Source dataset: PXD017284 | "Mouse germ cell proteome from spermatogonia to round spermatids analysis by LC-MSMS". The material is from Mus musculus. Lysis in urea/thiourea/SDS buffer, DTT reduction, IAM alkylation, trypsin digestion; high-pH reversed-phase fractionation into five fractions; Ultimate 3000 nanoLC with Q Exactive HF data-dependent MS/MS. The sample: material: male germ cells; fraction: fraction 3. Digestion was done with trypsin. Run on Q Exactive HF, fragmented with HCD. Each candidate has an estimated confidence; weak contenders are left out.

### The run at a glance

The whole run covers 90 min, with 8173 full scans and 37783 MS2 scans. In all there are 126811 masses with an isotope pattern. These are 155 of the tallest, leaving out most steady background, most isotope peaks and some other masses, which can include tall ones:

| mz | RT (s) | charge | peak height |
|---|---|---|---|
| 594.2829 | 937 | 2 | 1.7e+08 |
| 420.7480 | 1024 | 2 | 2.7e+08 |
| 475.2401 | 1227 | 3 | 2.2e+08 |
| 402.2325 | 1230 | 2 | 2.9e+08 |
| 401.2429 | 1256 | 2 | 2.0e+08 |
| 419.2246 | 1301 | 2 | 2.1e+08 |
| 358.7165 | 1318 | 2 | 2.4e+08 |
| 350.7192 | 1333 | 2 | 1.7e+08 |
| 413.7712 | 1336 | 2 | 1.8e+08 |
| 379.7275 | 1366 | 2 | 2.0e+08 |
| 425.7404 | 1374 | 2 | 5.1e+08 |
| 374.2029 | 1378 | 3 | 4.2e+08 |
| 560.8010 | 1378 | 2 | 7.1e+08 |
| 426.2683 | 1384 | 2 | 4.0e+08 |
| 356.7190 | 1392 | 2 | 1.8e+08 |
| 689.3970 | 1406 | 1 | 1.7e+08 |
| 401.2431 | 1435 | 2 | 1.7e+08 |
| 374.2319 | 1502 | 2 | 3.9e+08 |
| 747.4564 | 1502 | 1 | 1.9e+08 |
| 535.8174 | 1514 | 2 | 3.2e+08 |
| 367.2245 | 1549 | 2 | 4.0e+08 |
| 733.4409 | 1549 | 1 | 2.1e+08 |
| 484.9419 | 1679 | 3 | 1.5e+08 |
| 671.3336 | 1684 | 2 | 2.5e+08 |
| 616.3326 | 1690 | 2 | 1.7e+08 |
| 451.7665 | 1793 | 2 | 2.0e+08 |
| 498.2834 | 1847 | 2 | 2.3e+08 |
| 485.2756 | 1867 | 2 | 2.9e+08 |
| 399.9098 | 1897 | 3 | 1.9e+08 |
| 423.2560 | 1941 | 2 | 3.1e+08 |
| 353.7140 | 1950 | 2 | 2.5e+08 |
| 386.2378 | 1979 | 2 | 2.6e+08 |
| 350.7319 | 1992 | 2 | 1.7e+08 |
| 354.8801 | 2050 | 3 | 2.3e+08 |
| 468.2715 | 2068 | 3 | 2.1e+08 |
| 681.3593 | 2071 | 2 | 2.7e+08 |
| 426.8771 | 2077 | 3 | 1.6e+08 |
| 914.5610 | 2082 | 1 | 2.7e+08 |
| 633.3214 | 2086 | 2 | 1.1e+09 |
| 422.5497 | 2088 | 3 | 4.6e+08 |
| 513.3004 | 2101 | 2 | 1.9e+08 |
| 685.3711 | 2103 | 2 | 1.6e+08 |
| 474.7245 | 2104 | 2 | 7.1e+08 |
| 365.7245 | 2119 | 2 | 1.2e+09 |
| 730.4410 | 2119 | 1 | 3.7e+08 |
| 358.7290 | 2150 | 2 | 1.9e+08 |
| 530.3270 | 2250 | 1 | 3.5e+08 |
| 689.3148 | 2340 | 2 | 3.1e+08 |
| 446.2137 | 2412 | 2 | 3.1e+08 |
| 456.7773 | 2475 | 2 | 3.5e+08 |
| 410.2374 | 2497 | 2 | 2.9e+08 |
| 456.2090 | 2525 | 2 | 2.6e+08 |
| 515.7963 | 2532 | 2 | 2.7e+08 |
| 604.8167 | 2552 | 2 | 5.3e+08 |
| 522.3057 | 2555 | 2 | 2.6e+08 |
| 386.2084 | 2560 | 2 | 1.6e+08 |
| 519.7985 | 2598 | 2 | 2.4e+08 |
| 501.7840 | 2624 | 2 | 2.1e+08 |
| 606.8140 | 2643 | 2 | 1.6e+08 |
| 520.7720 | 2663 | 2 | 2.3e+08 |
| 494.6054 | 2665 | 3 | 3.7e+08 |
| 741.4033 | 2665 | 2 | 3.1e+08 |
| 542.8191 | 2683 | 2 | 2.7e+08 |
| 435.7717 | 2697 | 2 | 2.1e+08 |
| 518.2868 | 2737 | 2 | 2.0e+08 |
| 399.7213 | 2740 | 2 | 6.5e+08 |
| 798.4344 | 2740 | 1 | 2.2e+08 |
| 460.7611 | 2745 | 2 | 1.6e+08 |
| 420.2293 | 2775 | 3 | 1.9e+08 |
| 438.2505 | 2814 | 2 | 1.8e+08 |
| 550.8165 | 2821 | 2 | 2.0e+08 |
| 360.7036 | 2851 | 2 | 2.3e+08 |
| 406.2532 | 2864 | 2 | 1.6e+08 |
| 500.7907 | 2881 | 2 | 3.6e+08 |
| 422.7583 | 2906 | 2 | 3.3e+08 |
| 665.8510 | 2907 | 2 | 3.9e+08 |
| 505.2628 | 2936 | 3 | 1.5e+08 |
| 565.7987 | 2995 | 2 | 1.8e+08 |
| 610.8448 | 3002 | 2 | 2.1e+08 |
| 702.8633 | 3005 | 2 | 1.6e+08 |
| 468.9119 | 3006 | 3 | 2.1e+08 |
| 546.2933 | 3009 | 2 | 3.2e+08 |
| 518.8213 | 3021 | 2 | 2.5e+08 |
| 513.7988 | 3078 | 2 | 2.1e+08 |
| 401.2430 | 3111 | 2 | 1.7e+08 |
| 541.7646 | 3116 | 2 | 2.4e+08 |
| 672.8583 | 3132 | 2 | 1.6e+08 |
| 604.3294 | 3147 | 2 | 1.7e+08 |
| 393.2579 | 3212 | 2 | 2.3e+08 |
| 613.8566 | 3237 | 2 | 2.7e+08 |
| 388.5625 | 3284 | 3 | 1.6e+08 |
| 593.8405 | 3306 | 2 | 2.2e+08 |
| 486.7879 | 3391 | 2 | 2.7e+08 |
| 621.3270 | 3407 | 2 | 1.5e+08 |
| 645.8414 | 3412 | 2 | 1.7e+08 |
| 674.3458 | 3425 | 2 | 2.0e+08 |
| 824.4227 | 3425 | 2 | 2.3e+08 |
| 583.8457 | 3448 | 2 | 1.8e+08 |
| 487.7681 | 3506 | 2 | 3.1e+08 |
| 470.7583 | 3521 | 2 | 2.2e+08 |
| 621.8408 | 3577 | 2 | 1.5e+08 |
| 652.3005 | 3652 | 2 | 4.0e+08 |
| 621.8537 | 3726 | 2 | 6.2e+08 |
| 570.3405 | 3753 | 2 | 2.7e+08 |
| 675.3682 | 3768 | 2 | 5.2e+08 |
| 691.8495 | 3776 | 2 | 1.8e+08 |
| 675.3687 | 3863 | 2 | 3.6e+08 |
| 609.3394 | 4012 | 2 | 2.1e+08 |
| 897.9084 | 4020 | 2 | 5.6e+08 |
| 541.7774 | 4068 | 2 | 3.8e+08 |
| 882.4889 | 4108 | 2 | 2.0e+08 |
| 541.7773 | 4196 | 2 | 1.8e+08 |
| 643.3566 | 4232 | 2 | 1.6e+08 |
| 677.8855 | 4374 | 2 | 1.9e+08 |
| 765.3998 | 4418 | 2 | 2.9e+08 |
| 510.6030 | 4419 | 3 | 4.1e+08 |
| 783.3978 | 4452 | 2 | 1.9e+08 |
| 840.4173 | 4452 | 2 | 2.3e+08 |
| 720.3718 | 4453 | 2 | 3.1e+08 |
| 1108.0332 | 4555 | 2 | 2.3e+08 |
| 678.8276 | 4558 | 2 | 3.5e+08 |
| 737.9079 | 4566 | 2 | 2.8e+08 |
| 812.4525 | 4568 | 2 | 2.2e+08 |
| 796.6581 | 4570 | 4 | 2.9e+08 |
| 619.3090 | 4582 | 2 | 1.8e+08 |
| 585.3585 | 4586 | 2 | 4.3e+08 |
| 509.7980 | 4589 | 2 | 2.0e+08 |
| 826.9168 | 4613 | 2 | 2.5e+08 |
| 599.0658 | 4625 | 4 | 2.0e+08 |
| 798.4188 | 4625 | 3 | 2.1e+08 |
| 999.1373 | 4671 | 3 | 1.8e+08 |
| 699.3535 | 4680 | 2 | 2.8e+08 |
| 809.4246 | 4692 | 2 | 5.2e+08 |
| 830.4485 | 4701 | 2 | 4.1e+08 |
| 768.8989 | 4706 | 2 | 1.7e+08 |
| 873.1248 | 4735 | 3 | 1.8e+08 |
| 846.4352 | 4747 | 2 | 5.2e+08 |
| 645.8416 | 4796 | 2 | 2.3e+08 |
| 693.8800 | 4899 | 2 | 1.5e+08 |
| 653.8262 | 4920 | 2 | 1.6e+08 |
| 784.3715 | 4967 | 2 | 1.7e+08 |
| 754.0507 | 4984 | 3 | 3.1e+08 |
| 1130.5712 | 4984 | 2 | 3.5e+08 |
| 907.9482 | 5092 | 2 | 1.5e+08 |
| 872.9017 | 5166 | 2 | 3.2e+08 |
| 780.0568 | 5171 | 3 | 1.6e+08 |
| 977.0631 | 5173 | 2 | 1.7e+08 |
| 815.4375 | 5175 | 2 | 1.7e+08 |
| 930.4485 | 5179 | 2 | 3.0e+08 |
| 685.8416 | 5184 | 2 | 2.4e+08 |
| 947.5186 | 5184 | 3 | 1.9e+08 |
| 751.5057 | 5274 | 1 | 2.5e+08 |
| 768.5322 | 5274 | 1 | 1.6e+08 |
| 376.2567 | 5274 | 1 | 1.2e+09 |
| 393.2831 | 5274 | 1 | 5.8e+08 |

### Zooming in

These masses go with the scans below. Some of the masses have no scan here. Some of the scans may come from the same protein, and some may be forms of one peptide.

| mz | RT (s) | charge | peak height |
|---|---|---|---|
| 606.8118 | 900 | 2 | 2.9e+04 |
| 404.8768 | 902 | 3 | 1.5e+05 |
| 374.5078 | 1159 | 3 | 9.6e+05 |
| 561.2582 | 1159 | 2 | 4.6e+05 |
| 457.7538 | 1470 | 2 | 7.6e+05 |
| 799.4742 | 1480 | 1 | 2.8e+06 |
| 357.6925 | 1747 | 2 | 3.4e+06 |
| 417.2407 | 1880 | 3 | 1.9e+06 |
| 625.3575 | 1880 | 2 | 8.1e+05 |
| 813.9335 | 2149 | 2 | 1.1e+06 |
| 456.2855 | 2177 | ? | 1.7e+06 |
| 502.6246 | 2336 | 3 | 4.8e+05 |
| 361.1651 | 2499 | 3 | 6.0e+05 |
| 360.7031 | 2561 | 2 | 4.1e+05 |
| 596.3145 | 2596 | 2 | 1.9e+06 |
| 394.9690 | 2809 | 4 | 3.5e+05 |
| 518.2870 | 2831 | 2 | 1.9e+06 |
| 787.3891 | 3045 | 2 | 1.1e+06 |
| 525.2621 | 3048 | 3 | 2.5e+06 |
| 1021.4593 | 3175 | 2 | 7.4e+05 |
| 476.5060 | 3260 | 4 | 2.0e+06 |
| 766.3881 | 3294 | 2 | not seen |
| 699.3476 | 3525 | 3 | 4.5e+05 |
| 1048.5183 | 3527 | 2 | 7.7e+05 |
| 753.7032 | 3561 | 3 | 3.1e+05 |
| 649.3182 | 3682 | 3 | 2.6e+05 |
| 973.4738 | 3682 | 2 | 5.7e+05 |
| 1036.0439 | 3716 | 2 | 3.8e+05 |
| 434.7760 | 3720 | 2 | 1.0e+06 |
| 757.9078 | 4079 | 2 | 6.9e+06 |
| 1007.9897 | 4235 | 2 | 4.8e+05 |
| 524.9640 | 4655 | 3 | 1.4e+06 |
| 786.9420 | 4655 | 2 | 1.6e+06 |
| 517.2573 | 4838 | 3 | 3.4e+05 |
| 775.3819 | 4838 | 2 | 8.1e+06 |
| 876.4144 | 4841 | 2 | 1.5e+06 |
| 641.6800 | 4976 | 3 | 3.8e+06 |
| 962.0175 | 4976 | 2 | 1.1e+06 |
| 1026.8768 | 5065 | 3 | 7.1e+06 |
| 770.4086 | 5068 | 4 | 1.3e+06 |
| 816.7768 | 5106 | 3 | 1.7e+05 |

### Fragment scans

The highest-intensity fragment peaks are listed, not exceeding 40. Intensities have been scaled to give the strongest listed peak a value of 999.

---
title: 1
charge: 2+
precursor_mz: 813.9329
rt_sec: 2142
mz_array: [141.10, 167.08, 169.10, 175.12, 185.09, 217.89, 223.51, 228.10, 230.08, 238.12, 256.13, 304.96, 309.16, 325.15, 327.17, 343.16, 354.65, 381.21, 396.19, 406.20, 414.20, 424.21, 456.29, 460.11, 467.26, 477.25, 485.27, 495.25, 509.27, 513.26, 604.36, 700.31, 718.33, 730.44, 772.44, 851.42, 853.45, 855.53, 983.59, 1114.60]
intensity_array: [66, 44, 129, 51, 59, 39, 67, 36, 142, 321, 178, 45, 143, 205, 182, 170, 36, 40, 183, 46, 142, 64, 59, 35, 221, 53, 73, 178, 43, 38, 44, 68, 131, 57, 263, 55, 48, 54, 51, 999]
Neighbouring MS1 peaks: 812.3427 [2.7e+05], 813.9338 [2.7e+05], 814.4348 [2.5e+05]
Sequence: APSASVPSSAPAGTTVVK (90%)
Matched peaks:
a2 141.10
int. PS-H2O 167.08
b2 169.10
int. PS 185.09
b3-H2O 238.12
b3 256.13
b4-H2O 309.16
b4 327.17
int. PSAS 343.16
b5-H2O 396.19
b5 414.20
a6 485.27
b6-H2O 495.25
b6 513.26
y6 604.36
y8 772.44
y12 1114.60

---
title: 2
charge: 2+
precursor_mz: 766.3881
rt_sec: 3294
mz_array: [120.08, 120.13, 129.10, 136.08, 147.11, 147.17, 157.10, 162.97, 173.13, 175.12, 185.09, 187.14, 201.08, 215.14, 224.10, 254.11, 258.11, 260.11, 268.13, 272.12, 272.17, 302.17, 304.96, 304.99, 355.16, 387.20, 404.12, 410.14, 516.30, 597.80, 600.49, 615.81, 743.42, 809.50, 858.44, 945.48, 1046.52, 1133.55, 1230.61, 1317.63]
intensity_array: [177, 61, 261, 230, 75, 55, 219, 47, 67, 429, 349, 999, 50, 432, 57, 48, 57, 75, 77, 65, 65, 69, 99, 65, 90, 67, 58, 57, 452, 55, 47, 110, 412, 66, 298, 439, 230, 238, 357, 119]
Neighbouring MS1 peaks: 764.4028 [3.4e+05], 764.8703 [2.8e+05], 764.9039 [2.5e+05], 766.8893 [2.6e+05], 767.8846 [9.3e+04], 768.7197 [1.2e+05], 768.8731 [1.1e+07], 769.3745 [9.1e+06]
Sequence: TISPSTSN[Deamidated]NIPLMR (98%)
Matched peaks:
int. SP-CO 157.10
y1 175.12
int. SP 185.09
a2 187.14
b2 215.14
int. SPS-H2O 254.11
int. SPS 272.12
b3 302.17
y4 516.30
y11(2+) 615.81
y6 743.42
y7 858.44
y8 945.48
y9 1046.52
y10 1133.55
y11 1230.61
y12 1317.63

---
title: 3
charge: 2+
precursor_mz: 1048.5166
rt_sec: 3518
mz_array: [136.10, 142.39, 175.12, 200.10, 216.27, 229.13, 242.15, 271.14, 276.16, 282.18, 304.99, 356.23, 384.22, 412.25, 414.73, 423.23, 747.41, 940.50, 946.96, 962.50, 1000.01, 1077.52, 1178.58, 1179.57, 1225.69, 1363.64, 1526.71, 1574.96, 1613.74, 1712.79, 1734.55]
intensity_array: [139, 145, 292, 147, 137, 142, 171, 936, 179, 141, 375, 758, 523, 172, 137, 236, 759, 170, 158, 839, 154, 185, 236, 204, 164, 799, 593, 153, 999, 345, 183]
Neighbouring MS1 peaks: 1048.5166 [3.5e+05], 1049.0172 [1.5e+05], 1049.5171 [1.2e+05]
Sequence: AAAGIVSYGQTDGSAPQVFTR (99%)
Matched peaks:
y1 175.12
int. AAG 200.10
int. AGI 242.15
b4 271.14
y2 276.16
a5 356.23
b5 384.22
y3 423.23
y6 747.41
y9 962.50
y10 1077.52
y11 1178.58
y13 1363.64
y14 1526.71
y15 1613.74
y16 1712.79

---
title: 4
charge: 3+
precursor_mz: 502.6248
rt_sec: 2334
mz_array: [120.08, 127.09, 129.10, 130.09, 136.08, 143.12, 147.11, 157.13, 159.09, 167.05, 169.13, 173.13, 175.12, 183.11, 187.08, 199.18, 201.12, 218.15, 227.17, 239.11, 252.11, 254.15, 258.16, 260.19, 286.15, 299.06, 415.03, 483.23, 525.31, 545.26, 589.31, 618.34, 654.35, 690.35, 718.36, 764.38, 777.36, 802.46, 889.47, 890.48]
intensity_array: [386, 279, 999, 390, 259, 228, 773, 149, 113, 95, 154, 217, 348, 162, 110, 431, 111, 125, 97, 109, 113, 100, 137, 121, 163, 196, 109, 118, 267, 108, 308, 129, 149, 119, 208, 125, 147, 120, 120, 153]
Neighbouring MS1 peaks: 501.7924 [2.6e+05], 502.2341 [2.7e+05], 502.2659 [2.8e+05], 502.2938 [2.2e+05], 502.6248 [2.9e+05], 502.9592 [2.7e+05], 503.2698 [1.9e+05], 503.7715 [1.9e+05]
Sequence: LIPVTHEQGTVLAK (60%)
Matched peaks:
y1-H2O 129.10
y1-NH3 130.09
y1 147.11
a2 199.18
y2-NH3 201.12
y2 218.15
b2 227.17

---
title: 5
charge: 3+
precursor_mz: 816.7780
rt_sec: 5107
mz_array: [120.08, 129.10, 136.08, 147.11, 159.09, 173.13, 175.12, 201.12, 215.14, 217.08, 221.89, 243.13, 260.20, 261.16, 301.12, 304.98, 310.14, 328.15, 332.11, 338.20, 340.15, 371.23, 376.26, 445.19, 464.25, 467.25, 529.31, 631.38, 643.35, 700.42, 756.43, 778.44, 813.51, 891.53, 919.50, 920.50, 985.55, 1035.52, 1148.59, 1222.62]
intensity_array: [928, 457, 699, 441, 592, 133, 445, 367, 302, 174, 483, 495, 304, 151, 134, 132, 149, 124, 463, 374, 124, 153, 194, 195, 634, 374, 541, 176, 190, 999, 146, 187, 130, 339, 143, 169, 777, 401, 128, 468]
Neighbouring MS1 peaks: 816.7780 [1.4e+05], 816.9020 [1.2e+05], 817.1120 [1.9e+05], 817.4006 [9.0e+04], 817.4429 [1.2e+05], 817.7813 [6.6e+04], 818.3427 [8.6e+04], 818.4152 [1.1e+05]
Sequence: KLEFLFLSEDLQGDIPETILK (99%)
Matched peaks:
imm(F) 120.08
y1-H2O 129.10
y1 147.11
y2 260.20
int. QGD 301.12
int. PET-H2O 310.14
int. PET 328.15
int. SED 332.11
b3 371.23
int. LSED 445.19
b5 631.38
y6 700.42
b6 778.44
y7 813.51
b7 891.53
y9 985.55
b10 1222.62

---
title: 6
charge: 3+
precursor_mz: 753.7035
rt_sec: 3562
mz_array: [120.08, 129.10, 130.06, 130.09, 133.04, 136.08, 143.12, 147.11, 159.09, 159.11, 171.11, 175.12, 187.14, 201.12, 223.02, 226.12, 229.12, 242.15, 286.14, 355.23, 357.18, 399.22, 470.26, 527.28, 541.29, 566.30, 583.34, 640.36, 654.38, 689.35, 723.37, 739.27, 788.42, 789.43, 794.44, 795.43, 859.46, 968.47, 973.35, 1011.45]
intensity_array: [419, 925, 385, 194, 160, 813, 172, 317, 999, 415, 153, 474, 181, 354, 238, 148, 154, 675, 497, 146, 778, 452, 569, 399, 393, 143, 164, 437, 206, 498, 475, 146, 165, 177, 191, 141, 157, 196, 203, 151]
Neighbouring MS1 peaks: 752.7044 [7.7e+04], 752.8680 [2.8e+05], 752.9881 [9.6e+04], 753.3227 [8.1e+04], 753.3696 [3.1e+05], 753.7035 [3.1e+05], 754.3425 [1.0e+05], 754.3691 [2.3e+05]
Sequence: APSGPGVWGDSISSTAVNNAAATK as its M+1 isotope (90%)
Matched peaks:
y1-H2O 129.10
y1-NH3 130.09
y1 147.11
imm(W) 159.09
b7 566.30
y7 689.35
y8 788.42
y8+i 789.43
y9 859.46
b11 1011.45

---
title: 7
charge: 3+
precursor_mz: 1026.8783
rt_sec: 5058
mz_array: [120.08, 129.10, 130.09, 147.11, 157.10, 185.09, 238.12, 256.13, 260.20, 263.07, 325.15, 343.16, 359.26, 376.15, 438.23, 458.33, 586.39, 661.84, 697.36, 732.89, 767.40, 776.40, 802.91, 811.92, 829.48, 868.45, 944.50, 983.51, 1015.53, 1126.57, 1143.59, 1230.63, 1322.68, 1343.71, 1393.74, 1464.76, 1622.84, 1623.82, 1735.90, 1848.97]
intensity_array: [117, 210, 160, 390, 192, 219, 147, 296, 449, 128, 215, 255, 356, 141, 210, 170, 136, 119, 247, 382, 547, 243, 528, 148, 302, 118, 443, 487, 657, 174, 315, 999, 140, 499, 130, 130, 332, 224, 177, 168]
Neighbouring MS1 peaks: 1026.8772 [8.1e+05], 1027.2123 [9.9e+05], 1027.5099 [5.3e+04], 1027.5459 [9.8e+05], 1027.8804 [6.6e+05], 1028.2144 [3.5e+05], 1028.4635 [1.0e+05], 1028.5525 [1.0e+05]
Sequence: SPASIEELRPLEAASAILSQADNEQVVLK (99%)
Matched peaks:
y1-H2O 129.10
y1-NH3 130.09
y1 147.11
a2 157.10
b2 185.09
b3-H2O 238.12
b3 256.13
y2 260.20
b4-H2O 325.15
b4 343.16
y3 359.26
b5-H2O 438.23
y4 458.33
y5 586.39
b12(2+) 661.84
b13(2+) 697.36
b14(2+) 732.89
b15-H2O(2+) 767.40
b15(2+) 776.40
b16-H2O(2+) 802.91
b16(2+) 811.92
y7 829.48
b17(2+) 868.45
y8 944.50
b9 983.51
y9 1015.53
y10-NH3 1126.57
y10 1143.59
y11 1230.63
b12 1322.68
y12 1343.71
b13 1393.74
b14 1464.76
b16 1622.84
b17 1735.90
b18 1848.97

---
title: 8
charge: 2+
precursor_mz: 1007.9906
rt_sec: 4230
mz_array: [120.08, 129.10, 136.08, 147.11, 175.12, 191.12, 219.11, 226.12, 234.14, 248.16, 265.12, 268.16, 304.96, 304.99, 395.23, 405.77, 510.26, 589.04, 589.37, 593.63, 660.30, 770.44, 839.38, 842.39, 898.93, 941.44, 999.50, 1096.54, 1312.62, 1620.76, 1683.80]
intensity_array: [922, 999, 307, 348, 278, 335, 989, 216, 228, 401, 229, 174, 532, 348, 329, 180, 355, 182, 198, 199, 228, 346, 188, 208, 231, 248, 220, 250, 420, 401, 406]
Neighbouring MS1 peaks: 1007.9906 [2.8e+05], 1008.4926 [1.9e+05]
Sequence: FAIGSQVSEHSIVQDFTK, carrying a sodium ion in place of a proton (+21.982 Da) at an undetermined site (40%)
Matched peaks:
imm(F) 120.08
y1-H2O 129.10
y1 147.11
a2 191.12
b2 219.11
y2 248.16
y3 395.23
y5 660.30
y15(2+) 842.39
y16(2+) 898.93
prec-NH3(2+) 999.50
y9 1096.54
y11 1312.62
b15 1620.76
y15 1683.80

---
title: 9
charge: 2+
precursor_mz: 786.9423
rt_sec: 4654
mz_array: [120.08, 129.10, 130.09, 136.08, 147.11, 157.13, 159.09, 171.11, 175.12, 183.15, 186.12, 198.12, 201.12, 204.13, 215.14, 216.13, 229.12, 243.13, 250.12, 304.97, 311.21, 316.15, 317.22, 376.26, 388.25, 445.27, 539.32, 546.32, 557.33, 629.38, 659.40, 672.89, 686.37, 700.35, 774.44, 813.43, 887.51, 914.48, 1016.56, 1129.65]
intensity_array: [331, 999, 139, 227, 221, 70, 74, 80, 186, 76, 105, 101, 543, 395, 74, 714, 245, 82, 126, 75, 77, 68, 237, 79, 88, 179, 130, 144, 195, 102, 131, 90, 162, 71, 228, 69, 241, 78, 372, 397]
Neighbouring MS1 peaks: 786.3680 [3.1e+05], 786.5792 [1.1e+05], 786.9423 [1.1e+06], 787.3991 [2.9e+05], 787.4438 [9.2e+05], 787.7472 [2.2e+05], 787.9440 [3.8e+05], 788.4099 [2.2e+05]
Sequence: DISKLEIDLTGALGK (99%)
Matched peaks:
y1-H2O 129.10
y1-NH3 130.09
y1 147.11
int. LG 171.11
y2-H2O 186.12
int. SK-H2O 198.12
a2 201.12
y2 204.13
int. LT 215.14
int. SK 216.13
b2 229.12
int. LE 243.13
b3 316.15
y3 317.22
y4 388.25
y5 445.27
b5-H2O 539.32
y6 546.32
b5 557.33
y12(2+) 629.38
y7 659.40
y13(2+) 672.89
b6 686.37
y8 774.44
y9 887.51
b8 914.48
y10 1016.56
y11 1129.65

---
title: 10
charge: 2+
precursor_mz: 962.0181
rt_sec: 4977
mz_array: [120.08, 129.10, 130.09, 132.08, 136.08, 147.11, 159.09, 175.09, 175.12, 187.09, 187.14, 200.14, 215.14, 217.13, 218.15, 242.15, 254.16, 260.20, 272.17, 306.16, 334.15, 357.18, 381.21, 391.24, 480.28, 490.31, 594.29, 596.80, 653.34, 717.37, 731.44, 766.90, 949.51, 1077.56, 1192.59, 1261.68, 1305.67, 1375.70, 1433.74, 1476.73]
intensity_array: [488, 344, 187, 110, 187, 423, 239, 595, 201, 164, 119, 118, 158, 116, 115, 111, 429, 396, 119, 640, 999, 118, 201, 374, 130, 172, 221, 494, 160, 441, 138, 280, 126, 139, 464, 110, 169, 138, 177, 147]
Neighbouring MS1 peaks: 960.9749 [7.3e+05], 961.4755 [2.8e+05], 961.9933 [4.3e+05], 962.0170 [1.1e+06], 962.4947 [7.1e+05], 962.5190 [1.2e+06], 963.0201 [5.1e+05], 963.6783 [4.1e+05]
Sequence: PRPAGDELLQDIQVMLK (99%)
Matched peaks:
y1-H2O 129.10
y1-NH3 130.09
y1 147.11
int. LQ 242.15
b2 254.16
y2 260.20
int. LQD 357.18
y3 391.24
y4 490.31
b6 594.29
b11(2+) 596.80
b12(2+) 653.34
b13(2+) 717.37
y6 731.44
b14(2+) 766.90
b9 949.51
b10 1077.56
b11 1192.59
b12 1305.67
b13 1433.74

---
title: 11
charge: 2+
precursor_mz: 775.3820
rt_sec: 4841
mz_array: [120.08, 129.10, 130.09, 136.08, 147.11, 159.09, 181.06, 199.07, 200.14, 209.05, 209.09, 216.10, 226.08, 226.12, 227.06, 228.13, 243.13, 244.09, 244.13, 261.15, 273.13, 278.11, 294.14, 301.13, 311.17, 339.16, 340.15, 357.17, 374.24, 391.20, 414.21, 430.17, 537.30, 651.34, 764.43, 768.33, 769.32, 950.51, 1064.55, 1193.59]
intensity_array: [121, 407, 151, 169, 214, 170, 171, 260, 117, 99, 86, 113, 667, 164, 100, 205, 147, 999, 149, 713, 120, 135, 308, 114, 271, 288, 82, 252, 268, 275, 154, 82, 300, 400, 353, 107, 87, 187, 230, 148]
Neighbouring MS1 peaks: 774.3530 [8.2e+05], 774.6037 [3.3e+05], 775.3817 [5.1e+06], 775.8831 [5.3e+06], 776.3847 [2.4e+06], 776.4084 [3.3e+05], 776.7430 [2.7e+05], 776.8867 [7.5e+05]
Sequence: ENLENWLNYLNK (99%)
Matched peaks:
y1-H2O 129.10
y1-NH3 130.09
imm(Y) 136.08
y1 147.11
imm(W) 159.09
int. NL-CO 200.14
a2 216.10
b2-H2O 226.08
b2-NH3 227.06
int. NL 228.13
int. LE 243.13
b2 244.09
y2-NH3 244.13
y2 261.15
int. NW-CO 273.13
int. NY 278.11
int. NW 301.13
b3-H2O 339.16
b3-NH3 340.15
b3 357.17
y3 374.24
int. LNY 391.20
int. NWL 414.21
int. ENW 430.17
y4 537.30
y5 651.34
y6 764.43
b6-H2O 768.33
y7 950.51
y8 1064.55
y9 1193.59

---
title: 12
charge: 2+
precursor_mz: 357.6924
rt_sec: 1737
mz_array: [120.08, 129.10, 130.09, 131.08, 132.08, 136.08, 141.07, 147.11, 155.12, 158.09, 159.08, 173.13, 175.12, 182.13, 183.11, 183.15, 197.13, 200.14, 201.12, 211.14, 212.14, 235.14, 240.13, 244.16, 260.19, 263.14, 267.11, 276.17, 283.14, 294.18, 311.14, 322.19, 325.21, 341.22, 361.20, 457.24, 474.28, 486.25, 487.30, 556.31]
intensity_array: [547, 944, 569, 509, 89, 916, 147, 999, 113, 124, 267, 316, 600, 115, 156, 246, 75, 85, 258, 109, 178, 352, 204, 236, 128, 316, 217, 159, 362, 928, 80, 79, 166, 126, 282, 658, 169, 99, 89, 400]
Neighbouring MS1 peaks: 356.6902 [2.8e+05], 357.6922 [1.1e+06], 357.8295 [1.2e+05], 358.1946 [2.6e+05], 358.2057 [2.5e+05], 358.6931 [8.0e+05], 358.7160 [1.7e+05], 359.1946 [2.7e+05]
Sequence: no confident match

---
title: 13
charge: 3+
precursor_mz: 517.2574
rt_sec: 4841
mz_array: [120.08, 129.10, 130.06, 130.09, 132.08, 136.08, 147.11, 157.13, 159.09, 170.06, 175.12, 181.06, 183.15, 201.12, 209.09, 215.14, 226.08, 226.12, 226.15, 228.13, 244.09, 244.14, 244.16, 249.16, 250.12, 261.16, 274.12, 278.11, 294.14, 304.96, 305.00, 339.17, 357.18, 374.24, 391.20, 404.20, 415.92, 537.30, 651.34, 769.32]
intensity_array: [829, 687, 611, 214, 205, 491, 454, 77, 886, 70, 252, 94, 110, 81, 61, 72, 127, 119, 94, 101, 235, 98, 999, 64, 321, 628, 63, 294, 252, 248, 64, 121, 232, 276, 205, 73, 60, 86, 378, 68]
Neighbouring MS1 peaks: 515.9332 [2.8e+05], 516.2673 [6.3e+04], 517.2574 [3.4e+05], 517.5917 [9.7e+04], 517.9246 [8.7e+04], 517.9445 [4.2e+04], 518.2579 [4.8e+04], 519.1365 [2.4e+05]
Same neutral mass as scan 11, in a different charge state and at about the same time. The peaks in common include scan 11's b2, b3, y1, y2, y3, y4 and y5.
Sequence: ENLENWLNYLNK (99%)
Matched peaks:
y1-H2O 129.10
y1-NH3 130.09
imm(Y) 136.08
y1 147.11
imm(W) 159.09
b2-H2O 226.08
int. NL 228.13
b2 244.09
int. NY-CO 250.12
y2 261.16
int. NY 278.11
b3-H2O 339.17
b3 357.18
y3 374.24
int. LNY 391.20
y4 537.30
y5 651.34

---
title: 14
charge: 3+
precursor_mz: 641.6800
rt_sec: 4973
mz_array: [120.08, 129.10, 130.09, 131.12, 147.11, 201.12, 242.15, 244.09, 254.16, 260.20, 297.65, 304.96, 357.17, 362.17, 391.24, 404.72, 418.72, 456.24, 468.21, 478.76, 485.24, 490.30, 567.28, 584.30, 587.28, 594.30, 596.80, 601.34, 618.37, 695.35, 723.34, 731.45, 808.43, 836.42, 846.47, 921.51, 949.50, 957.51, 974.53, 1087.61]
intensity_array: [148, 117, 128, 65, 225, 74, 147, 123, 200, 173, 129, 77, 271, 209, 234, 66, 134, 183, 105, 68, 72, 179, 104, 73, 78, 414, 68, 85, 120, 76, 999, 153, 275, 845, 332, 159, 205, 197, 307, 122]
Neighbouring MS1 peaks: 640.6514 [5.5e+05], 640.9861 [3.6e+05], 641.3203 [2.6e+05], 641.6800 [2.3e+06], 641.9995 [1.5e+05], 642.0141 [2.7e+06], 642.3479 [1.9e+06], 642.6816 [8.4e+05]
The same neutral mass as scan 10, at another charge and at about the same time. Recurring here: that scan's b6, b9, b11(2+), y1, y2, y3, y4 and y6.
Sequence: PRPAGDELLQDIQVMLK (99%)
Matched peaks:
y1-H2O 129.10
y1-NH3 130.09
y1 147.11
int. LQ 242.15
int. QD 244.09
b2 254.16
y2 260.20
b6(2+) 297.65
int. LQD 357.17
b7(2+) 362.17
y3 391.24
b8(2+) 418.72
int. DIQV 456.24
y8-H2O(2+) 478.76
y4 490.30
b6 594.30
b11(2+) 596.80
y5-NH3 601.34
y5 618.37
a7 695.35
b7 723.34
y6 731.45
a8 808.43
b8 836.42
y7 846.47
a9 921.51
b9 949.50
y8-NH3 957.51
y8 974.53
y9 1087.61

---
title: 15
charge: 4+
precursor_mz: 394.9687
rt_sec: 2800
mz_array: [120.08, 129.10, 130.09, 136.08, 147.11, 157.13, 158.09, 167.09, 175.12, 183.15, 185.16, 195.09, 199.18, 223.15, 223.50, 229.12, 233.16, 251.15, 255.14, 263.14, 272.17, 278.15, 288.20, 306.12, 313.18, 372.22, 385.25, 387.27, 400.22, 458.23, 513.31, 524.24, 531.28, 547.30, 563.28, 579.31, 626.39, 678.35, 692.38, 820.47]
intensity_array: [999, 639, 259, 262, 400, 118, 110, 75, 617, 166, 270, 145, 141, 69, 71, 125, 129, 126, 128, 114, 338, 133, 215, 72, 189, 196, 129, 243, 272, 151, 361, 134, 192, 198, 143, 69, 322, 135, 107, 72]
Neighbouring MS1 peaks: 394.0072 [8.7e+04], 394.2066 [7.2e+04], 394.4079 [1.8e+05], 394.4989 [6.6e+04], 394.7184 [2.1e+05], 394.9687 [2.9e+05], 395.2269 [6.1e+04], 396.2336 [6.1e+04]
Sequence: DKGVLDQGHIQLPR as its M+1 isotope (99%)
Matched peaks:
y1-NH3 158.09
y1 175.12
y2-NH3 255.14
y2 272.17
a4 372.22
y3 385.25
b4 400.22
y4 513.31
y5 626.39
y7 820.47

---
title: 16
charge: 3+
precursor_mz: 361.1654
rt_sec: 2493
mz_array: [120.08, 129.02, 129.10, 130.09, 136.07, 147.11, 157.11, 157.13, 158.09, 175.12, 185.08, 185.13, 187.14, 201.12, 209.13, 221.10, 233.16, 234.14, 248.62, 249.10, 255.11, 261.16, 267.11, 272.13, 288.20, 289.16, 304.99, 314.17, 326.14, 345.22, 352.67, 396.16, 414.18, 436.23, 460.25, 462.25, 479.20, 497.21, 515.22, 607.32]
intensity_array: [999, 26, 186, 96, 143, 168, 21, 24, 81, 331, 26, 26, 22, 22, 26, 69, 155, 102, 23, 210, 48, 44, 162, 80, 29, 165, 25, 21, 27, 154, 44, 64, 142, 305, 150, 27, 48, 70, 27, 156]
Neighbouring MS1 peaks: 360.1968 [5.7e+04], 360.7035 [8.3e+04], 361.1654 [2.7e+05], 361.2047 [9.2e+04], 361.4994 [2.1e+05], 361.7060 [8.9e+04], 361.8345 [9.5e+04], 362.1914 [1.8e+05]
Sequence: EHFTMFNR (99%)
Matched peaks:
imm(F) 120.08
y1-H2O 157.11
y1-NH3 158.09
y1 175.12
b2-H2O 249.10
b2 267.11
y2-NH3 272.13
y2 289.16
y5-NH3(2+) 326.14
b3-H2O 396.16
b3 414.18
y3 436.23
b4-H2O 497.21
b4 515.22

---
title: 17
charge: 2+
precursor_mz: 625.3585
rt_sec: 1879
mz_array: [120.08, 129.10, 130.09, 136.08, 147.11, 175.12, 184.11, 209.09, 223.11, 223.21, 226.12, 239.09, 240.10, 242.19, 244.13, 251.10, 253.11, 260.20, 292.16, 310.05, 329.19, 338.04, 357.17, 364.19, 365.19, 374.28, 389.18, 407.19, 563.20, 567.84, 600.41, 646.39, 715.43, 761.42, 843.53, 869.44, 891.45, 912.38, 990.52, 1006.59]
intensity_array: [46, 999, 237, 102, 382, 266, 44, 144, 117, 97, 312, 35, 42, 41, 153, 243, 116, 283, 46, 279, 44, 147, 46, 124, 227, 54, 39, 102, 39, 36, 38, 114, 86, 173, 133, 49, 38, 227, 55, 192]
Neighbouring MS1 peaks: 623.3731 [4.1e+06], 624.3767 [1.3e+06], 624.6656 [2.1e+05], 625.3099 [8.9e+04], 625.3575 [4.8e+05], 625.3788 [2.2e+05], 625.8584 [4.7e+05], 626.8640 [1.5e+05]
Sequence: DKYKDIQVLK (99%)
Matched peaks:
y1-H2O 129.10
y1-NH3 130.09
imm(Y) 136.08
y1 147.11
b2-H2O 226.12
y2-H2O 242.19
b2 244.13
y2 260.20
int. DIQ 357.17
b3-H2O 389.18
b3 407.19
y9(2+) 567.84
y5 600.41
y6 715.43
y7 843.53
b7 891.45
b8 990.52
y8 1006.59

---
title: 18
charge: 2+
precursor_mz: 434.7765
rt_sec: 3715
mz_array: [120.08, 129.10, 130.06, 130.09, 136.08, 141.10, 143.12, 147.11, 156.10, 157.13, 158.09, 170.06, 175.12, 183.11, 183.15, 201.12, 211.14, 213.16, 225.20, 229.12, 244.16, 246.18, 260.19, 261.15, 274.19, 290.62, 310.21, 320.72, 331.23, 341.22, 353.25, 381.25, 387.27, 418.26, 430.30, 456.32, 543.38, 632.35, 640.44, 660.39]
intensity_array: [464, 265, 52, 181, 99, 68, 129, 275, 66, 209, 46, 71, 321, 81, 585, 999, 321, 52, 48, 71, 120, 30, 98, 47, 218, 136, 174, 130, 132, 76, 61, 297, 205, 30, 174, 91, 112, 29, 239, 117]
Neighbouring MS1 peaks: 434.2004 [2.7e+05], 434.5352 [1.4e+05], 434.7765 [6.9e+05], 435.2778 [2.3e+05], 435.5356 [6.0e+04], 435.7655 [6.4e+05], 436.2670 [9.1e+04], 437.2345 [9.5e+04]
Sequence: DLPLVAIK (99%)
Matched peaks:
y1-H2O 129.10
y1-NH3 130.09
y1 147.11
a2 201.12
b2 229.12
y2 260.19
int. PLV 310.21
y6(2+) 320.72
y3 331.23
int. PLVA 381.25
y4 430.30
y5 543.38
y6 640.44

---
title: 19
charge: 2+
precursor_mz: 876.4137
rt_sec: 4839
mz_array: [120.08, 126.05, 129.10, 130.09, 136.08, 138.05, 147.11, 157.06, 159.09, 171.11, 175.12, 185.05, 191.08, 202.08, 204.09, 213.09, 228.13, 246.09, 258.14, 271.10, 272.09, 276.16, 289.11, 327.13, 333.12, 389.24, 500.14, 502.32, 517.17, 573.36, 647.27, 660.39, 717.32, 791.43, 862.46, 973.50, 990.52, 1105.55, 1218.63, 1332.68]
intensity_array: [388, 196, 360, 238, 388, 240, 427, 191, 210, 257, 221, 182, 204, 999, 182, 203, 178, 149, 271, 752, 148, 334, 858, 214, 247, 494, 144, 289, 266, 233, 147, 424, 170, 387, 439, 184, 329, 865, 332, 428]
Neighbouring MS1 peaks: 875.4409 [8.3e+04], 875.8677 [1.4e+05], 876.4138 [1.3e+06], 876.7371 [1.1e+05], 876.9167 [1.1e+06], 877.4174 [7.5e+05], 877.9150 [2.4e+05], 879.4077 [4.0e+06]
Sequence: SNSMNLDQAMSALLEK (99%)
Matched peaks:
y1-H2O 129.10
y1-NH3 130.09
y1 147.11
b2-NH3 185.05
b2 202.08
int. NL 228.13
int. MN 246.09
y2-H2O 258.14
b3-H2O 271.10
b3-NH3 272.09
y2 276.16
b3 289.11
int. NSM 333.12
y3 389.24
y4 502.32
b5-NH3 517.17
y5 573.36
b6 647.27
y6 660.39
y7 791.43
y8 862.46
y9-NH3 973.50
y9 990.52
y10 1105.55
y11 1218.63
y12 1332.68

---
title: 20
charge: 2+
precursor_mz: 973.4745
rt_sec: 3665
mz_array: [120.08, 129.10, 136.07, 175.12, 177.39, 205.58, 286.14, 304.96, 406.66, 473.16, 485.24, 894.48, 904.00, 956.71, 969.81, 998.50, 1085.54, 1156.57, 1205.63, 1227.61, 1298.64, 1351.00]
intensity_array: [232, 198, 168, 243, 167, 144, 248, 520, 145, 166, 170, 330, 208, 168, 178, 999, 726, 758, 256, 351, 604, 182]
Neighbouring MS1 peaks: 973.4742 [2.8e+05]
Sequence: DLGAQYAAASPAWAAAQQR (90%)
Matched peaks:
imm(Y) 136.07
y1 175.12
b3 286.14
b5 485.24
y9 998.50
y10 1085.54
y11 1156.57
y12 1227.61
y13 1298.64

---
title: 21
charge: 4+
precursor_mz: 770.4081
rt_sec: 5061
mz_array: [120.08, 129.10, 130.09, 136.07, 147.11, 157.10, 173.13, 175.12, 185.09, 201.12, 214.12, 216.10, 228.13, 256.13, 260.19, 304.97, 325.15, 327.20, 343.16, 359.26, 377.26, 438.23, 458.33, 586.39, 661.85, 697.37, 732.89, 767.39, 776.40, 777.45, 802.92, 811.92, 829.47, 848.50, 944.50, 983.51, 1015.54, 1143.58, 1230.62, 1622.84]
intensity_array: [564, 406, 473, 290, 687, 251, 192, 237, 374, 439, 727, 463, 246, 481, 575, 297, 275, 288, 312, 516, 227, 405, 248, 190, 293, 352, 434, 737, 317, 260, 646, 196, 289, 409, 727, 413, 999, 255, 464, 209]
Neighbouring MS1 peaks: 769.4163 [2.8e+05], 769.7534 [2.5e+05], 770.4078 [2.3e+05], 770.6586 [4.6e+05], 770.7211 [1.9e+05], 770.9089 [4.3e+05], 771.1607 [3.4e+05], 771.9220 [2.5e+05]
Same neutral mass as scan 7, at another charge and at about the same time. Shared peaks include scan 7's y3, y4, y5, y7, y8, y9, y10 and y11.
Sequence: SPASIEELRPLEAASAILSQADNEQVVLK (99%)
Matched peaks:
y1-H2O 129.10
y1-NH3 130.09
y1 147.11
a2 157.10
int. SI-CO 173.13
b2 185.09
int. SI 201.12
int. SQ 216.10
a3 228.13
b3 256.13
y2 260.19
b4-H2O 325.15
int. QVV 327.20
b4 343.16
y3 359.26
b5-H2O 438.23
y4 458.33
y5 586.39
b12(2+) 661.85
b13(2+) 697.37
b14(2+) 732.89
b15-H2O(2+) 767.39
b15(2+) 776.40
b16-H2O(2+) 802.92
b16(2+) 811.92
y7 829.47
y8 944.50
b9 983.51
y9 1015.54
y10 1143.58
y11 1230.62
b16 1622.84

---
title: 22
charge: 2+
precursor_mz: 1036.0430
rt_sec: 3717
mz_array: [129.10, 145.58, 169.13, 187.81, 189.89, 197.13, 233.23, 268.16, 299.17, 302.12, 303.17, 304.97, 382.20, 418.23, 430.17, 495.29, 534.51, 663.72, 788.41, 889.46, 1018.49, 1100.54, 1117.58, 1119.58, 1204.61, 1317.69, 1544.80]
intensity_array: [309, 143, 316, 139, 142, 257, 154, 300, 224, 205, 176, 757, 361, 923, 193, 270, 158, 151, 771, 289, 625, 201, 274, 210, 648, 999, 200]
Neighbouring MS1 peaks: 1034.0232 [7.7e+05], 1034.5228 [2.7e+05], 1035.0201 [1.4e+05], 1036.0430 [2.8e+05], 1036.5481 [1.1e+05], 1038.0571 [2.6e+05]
Sequence: SATPVANIISVETPTTAPSSK (90%)
Matched peaks:
y1-H2O 129.10
int. PV-CO 169.13
int. PV 197.13
int. PVA 268.16
int. ANI 299.17
y4 418.23
int. PVANI 495.29
y8 788.41
y9 889.46
y10 1018.49
y11-NH3 1100.54
y11 1117.58
y12 1204.61
y13 1317.69
y15 1544.80

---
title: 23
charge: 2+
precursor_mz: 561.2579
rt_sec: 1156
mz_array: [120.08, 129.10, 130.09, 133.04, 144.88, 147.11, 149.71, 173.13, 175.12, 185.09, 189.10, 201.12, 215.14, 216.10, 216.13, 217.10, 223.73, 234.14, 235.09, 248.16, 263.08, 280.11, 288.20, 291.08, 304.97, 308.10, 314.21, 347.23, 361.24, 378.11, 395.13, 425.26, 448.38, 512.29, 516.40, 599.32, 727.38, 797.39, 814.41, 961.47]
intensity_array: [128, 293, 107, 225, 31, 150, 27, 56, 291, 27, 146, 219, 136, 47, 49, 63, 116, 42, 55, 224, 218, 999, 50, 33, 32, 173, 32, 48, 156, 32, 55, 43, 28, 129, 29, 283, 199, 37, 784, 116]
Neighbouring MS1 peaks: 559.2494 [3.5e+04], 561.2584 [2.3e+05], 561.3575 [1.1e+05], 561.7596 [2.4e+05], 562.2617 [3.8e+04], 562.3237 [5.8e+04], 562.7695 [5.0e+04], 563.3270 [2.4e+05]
Sequence: C[Carbamidomethyl]FSQSSHLR (99%)
Matched peaks:
imm(F) 120.08
a1 133.04
y1 175.12
int. SQ 216.10
a2 280.11
y2 288.20
b2 308.10
b3 395.13
y3 425.26
y4 512.29
y5 599.32
y6 727.38
y7-NH3 797.39
y7 814.41
y8 961.47

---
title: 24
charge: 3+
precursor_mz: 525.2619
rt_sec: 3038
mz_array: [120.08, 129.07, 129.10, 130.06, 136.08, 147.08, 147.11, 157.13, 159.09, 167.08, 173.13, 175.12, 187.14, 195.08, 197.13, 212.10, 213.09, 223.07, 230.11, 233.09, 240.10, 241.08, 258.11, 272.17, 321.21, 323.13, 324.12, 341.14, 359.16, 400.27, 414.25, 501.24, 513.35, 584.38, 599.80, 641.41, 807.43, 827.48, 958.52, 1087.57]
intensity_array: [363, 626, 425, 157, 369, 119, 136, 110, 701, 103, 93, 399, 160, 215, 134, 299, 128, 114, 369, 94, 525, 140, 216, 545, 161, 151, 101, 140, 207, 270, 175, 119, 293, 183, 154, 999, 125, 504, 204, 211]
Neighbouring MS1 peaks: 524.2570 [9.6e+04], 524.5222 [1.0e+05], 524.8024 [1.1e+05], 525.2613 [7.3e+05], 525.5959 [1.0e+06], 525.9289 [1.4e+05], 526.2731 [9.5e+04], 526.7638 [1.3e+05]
Sequence: EQTQEMWGALKPR (99%)
Matched peaks:
int. GA 129.07
imm(W) 159.09
y1 175.12
a2 230.11
b2-H2O 240.10
b2-NH3 241.08
b2 258.11
y2 272.17
y6(2+) 321.21
b3-H2O 341.14
b3 359.16
y3 400.27
y7(2+) 414.25
y4 513.35
y5 584.38
y10-NH3(2+) 599.80
y6 641.41
y7 827.48
y8 958.52
y9 1087.57

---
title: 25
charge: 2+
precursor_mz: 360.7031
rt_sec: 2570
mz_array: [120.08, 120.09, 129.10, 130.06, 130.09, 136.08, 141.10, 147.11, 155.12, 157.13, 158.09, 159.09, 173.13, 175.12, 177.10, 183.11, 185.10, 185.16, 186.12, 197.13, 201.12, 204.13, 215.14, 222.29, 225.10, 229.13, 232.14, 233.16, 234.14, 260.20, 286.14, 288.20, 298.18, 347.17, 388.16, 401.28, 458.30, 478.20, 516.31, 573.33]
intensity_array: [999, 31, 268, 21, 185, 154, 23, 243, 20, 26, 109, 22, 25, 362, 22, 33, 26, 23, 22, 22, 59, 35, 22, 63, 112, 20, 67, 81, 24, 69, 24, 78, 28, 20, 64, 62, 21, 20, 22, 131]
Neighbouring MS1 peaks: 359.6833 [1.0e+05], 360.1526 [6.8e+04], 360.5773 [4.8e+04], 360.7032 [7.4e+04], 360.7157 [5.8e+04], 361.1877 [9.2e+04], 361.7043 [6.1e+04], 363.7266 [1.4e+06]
Sequence: no reliable match

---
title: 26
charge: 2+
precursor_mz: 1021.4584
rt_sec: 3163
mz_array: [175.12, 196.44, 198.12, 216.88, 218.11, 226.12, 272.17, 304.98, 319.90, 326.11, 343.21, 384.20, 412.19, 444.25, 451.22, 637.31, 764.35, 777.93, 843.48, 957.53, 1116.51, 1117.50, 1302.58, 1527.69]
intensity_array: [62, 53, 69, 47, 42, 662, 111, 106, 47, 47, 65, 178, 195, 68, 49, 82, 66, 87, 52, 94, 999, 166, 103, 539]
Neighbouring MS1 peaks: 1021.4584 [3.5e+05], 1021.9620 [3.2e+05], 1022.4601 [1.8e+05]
Sequence: GTMPQPGAWPGASC[Carbamidomethyl]AETPAR (90%)
Matched peaks:
y1 175.12
int. PQ-CO 198.12
int. PQ 226.12
y3 343.21
int. PGAW 412.19
y4 444.25
int. PQPGA 451.22
y15(2+) 764.35
y11 1116.51
y12 1302.58
y15 1527.69

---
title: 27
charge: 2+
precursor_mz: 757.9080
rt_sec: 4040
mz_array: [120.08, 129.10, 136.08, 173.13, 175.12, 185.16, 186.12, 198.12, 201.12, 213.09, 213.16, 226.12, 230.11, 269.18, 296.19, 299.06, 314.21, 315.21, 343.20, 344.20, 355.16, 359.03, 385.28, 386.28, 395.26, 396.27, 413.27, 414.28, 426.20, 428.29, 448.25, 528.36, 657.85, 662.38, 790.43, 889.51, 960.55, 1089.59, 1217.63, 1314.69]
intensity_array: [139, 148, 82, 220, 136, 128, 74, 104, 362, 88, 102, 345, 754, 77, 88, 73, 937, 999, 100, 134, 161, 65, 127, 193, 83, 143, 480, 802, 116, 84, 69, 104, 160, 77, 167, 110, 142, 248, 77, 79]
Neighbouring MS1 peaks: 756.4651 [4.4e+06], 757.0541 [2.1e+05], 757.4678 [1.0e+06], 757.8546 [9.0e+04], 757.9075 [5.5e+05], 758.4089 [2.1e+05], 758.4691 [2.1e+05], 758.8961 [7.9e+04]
Sequence: SIPQEAVQTLSSVR (99%)
Matched peaks:
a2 173.13
y1 175.12
b2 201.12
int. QTL 343.20
y3-NH3 344.20
int. PQE 355.16
int. PQEA 426.20
y4 448.25
y12(2+) 657.85
y6 662.38
y7 790.43
y8 889.51
y9 960.55
y10 1089.59
y11 1217.63
y12 1314.69

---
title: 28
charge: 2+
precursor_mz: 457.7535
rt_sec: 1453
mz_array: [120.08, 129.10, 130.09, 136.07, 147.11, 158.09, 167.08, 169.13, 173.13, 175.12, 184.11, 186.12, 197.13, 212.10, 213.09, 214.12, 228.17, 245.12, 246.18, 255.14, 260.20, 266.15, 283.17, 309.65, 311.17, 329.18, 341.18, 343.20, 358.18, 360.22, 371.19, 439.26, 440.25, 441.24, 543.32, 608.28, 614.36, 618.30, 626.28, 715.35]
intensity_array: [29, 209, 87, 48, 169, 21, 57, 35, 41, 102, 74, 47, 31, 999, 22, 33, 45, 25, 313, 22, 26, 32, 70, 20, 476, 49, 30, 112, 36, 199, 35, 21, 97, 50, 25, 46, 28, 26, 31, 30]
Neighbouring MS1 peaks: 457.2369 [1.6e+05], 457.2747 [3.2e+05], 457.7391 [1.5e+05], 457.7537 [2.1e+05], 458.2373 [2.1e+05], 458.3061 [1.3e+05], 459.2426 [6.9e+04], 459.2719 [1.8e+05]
Sequence: SAAIVNSPR (50%)
Matched peaks:
y1-NH3 158.09
y1 175.12
b3-H2O 212.10
y2-NH3 255.14
b4 343.20

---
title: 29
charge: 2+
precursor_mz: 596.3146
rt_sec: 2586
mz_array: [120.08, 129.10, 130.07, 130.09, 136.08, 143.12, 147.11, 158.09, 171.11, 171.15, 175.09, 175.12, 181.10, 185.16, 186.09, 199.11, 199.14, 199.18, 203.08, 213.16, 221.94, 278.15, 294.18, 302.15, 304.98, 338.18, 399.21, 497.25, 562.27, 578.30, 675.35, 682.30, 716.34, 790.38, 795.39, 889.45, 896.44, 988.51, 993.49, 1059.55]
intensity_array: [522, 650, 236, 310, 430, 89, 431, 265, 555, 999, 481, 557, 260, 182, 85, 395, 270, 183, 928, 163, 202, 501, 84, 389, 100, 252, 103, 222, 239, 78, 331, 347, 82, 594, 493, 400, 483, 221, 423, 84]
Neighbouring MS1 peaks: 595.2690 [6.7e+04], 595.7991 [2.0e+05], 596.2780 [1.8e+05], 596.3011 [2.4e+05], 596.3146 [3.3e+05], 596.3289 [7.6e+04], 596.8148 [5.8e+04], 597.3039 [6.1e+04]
Sequence: VVPTLSTTDMK (99%)
Matched peaks:
y1-H2O 129.10
y1-NH3 130.09
y1 147.11
a2 171.15
b2 199.14
y2 278.15
y9(2+) 497.25
y6 682.30
y7 795.39
y8 896.44
y9 993.49

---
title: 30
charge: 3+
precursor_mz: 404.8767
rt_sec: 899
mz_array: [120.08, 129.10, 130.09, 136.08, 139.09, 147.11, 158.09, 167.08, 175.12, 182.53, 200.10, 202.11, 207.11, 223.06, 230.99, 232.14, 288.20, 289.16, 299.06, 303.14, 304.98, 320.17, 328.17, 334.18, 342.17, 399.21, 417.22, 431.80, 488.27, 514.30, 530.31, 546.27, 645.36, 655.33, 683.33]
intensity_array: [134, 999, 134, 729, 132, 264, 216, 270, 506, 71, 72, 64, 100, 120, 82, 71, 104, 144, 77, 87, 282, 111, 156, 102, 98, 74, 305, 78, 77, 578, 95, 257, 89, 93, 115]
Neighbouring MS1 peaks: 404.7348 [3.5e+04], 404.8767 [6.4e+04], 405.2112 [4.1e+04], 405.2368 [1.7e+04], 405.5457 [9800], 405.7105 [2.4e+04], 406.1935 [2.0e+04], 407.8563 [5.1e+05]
Sequence: YRPEHLQGGR (99%)
Matched peaks:
imm(Y) 136.08
y1-NH3 158.09
y1 175.12
y2 232.14
y3 289.16
b2-NH3 303.14
b2 320.17
b5(2+) 342.17
b3-H2O 399.21
b3 417.22
y5 530.31
b4 546.27
a5 655.33
b5 683.33

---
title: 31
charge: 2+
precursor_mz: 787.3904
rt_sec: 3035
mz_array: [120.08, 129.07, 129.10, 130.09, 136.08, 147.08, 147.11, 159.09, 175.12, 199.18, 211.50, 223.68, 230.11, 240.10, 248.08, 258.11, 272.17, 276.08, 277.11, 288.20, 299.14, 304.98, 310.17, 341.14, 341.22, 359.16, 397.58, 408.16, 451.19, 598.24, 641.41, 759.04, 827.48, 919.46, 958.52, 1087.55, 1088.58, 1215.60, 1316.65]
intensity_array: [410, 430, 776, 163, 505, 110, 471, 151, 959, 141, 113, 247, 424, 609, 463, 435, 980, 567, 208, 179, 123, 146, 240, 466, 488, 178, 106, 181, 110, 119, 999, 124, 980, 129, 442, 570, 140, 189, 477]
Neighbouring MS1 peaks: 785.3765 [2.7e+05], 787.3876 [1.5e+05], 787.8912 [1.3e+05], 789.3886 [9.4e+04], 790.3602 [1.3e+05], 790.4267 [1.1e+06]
The same neutral mass as scan 24, at another charge and at about the same time. Shared peaks include that scan's b2, b3, y1, y2, y6, y7, y8 and y9.
Sequence: EQTQEMWGALKPR (99%)
Matched peaks:
int. GA 129.07
imm(W) 159.09
y1 175.12
a2 230.11
b2-H2O 240.10
b2 258.11
y2 272.17
b3-H2O 341.14
b3 359.16
b5-H2O 598.24
y6 641.41
y7 827.48
y8 958.52
y9 1087.55
y10 1215.60
y11 1316.65

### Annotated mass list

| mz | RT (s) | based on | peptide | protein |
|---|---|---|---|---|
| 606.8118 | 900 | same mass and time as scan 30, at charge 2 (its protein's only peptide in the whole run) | YRPEHLQGGR | Bahd1 (rests on one peptide) |
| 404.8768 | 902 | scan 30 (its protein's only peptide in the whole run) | YRPEHLQGGR | Bahd1 (rests on one peptide) |
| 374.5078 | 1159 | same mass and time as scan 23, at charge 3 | C[Carbamidomethyl]FSQSSHLR | Znf22 |
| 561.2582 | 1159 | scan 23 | C[Carbamidomethyl]FSQSSHLR | Znf22 |
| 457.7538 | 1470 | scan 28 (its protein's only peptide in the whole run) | SAAIVNSPR (uncertain) | Rfx5, if the peptide is right (rests on one peptide) |
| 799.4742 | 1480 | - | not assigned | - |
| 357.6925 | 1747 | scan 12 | not assigned | - |
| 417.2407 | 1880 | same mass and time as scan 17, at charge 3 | DKYKDIQVLK | Ttc27 |
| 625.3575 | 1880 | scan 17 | DKYKDIQVLK | Ttc27 |
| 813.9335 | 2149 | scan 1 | APSASVPSSAPAGTTVVK | Nfrkb |
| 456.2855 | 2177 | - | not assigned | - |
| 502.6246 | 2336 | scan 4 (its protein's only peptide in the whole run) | LIPVTHEQGTVLAK (uncertain) | Rnd2, if the peptide is right (rests on one peptide) |
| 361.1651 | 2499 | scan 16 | EHFTMFNR | Zfyve26 |
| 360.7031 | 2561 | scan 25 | not assigned | - |
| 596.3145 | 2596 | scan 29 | VVPTLSTTDMK | Nfrkb |
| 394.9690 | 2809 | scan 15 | DKGVLDQGHIQLPR as its M+1 isotope | Tnrc6c |
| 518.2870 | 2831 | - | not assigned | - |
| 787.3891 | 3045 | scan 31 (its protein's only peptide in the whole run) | EQTQEMWGALKPR | Ctbs (rests on one peptide) |
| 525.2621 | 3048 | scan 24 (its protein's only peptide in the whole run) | EQTQEMWGALKPR | Ctbs (rests on one peptide) |
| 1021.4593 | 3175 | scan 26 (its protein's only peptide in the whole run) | GTMPQPGAWPGASC[Carbamidomethyl]AETPAR | Otulin (rests on one peptide) |
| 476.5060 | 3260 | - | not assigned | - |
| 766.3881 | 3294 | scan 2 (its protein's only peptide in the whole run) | TISPSTSN[Deamidated]NIPLMR | Prkd1 (or a close relative) (rests on one peptide) |
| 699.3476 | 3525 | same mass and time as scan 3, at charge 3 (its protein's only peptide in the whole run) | AAAGIVSYGQTDGSAPQVFTR | Gzmc (rests on one peptide) |
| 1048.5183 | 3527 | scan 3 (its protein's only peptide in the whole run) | AAAGIVSYGQTDGSAPQVFTR | Gzmc (rests on one peptide) |
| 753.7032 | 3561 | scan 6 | APSGPGVWGDSISSTAVNNAAATK as its M+1 isotope | Tnrc6c |
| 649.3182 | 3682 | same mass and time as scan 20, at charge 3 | DLGAQYAAASPAWAAAQQR | Arid1b |
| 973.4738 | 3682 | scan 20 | DLGAQYAAASPAWAAAQQR | Arid1b |
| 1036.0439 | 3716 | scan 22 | SATPVANIISVETPTTAPSSK | Rwdd4 |
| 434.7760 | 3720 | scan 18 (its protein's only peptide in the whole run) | DLPLVAIK | Cep78 (rests on one peptide) |
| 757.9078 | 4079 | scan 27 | SIPQEAVQTLSSVR | Ttc27 |
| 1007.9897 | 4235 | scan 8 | FAIGSQVSEHSIVQDFTK, carrying a sodium ion in place of a proton (+21.982 Da) at an undetermined site (only a guess) | Mcm5, if the peptide is right |
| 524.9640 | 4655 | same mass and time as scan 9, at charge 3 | DISKLEIDLTGALGK | Ttc27 |
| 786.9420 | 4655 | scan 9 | DISKLEIDLTGALGK | Ttc27 |
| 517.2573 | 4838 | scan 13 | ENLENWLNYLNK | Gnl3 |
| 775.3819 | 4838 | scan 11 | ENLENWLNYLNK | Gnl3 |
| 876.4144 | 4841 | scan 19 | SNSMNLDQAMSALLEK | Tnrc6c |
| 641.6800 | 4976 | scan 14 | PRPAGDELLQDIQVMLK | Mcm5 |
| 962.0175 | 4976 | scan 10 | PRPAGDELLQDIQVMLK | Mcm5 |
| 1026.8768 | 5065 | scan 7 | SPASIEELRPLEAASAILSQADNEQVVLK | Gnl3 |
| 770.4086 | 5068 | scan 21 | SPASIEELRPLEAASAILSQADNEQVVLK | Gnl3 |
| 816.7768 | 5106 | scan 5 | KLEFLFLSEDLQGDIPETILK | Zfyve26 |

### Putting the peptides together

- Scans 1 and 29: 2 peptides of Nuclear factor related to kappa-B-binding protein (Nfrkb, Q6PIJ4). These scans cover residues 235-245 and 1023-1040 of its 1296 residues.
- Scans 5 and 16: 2 peptides of Zinc finger FYVE domain-containing protein 26 (Zfyve26, Q5DU37). These scans cover residues 101-121 and 1814-1821 of its 2529 residues.
- Scans 6, 15 and 19: 3 peptides of Trinucleotide repeat-containing gene 6C protein (Tnrc6c, Q3UHC0). These scans cover residues 423-436, 530-553 and 958-973 of its 1690 residues.
- Scans 7, 11, 13 and 21: 2 peptides of Guanine nucleotide-binding protein-like 3 (Gnl3, Q8CI11). These scans cover residues 184-195 and 319-347 of its 538 residues.
- Scans 9, 17 and 27: 3 peptides of Tetratricopeptide repeat protein 27 (Ttc27, Q8CD92). These scans cover residues 263-277, 664-673 and 783-796 of its 847 residues.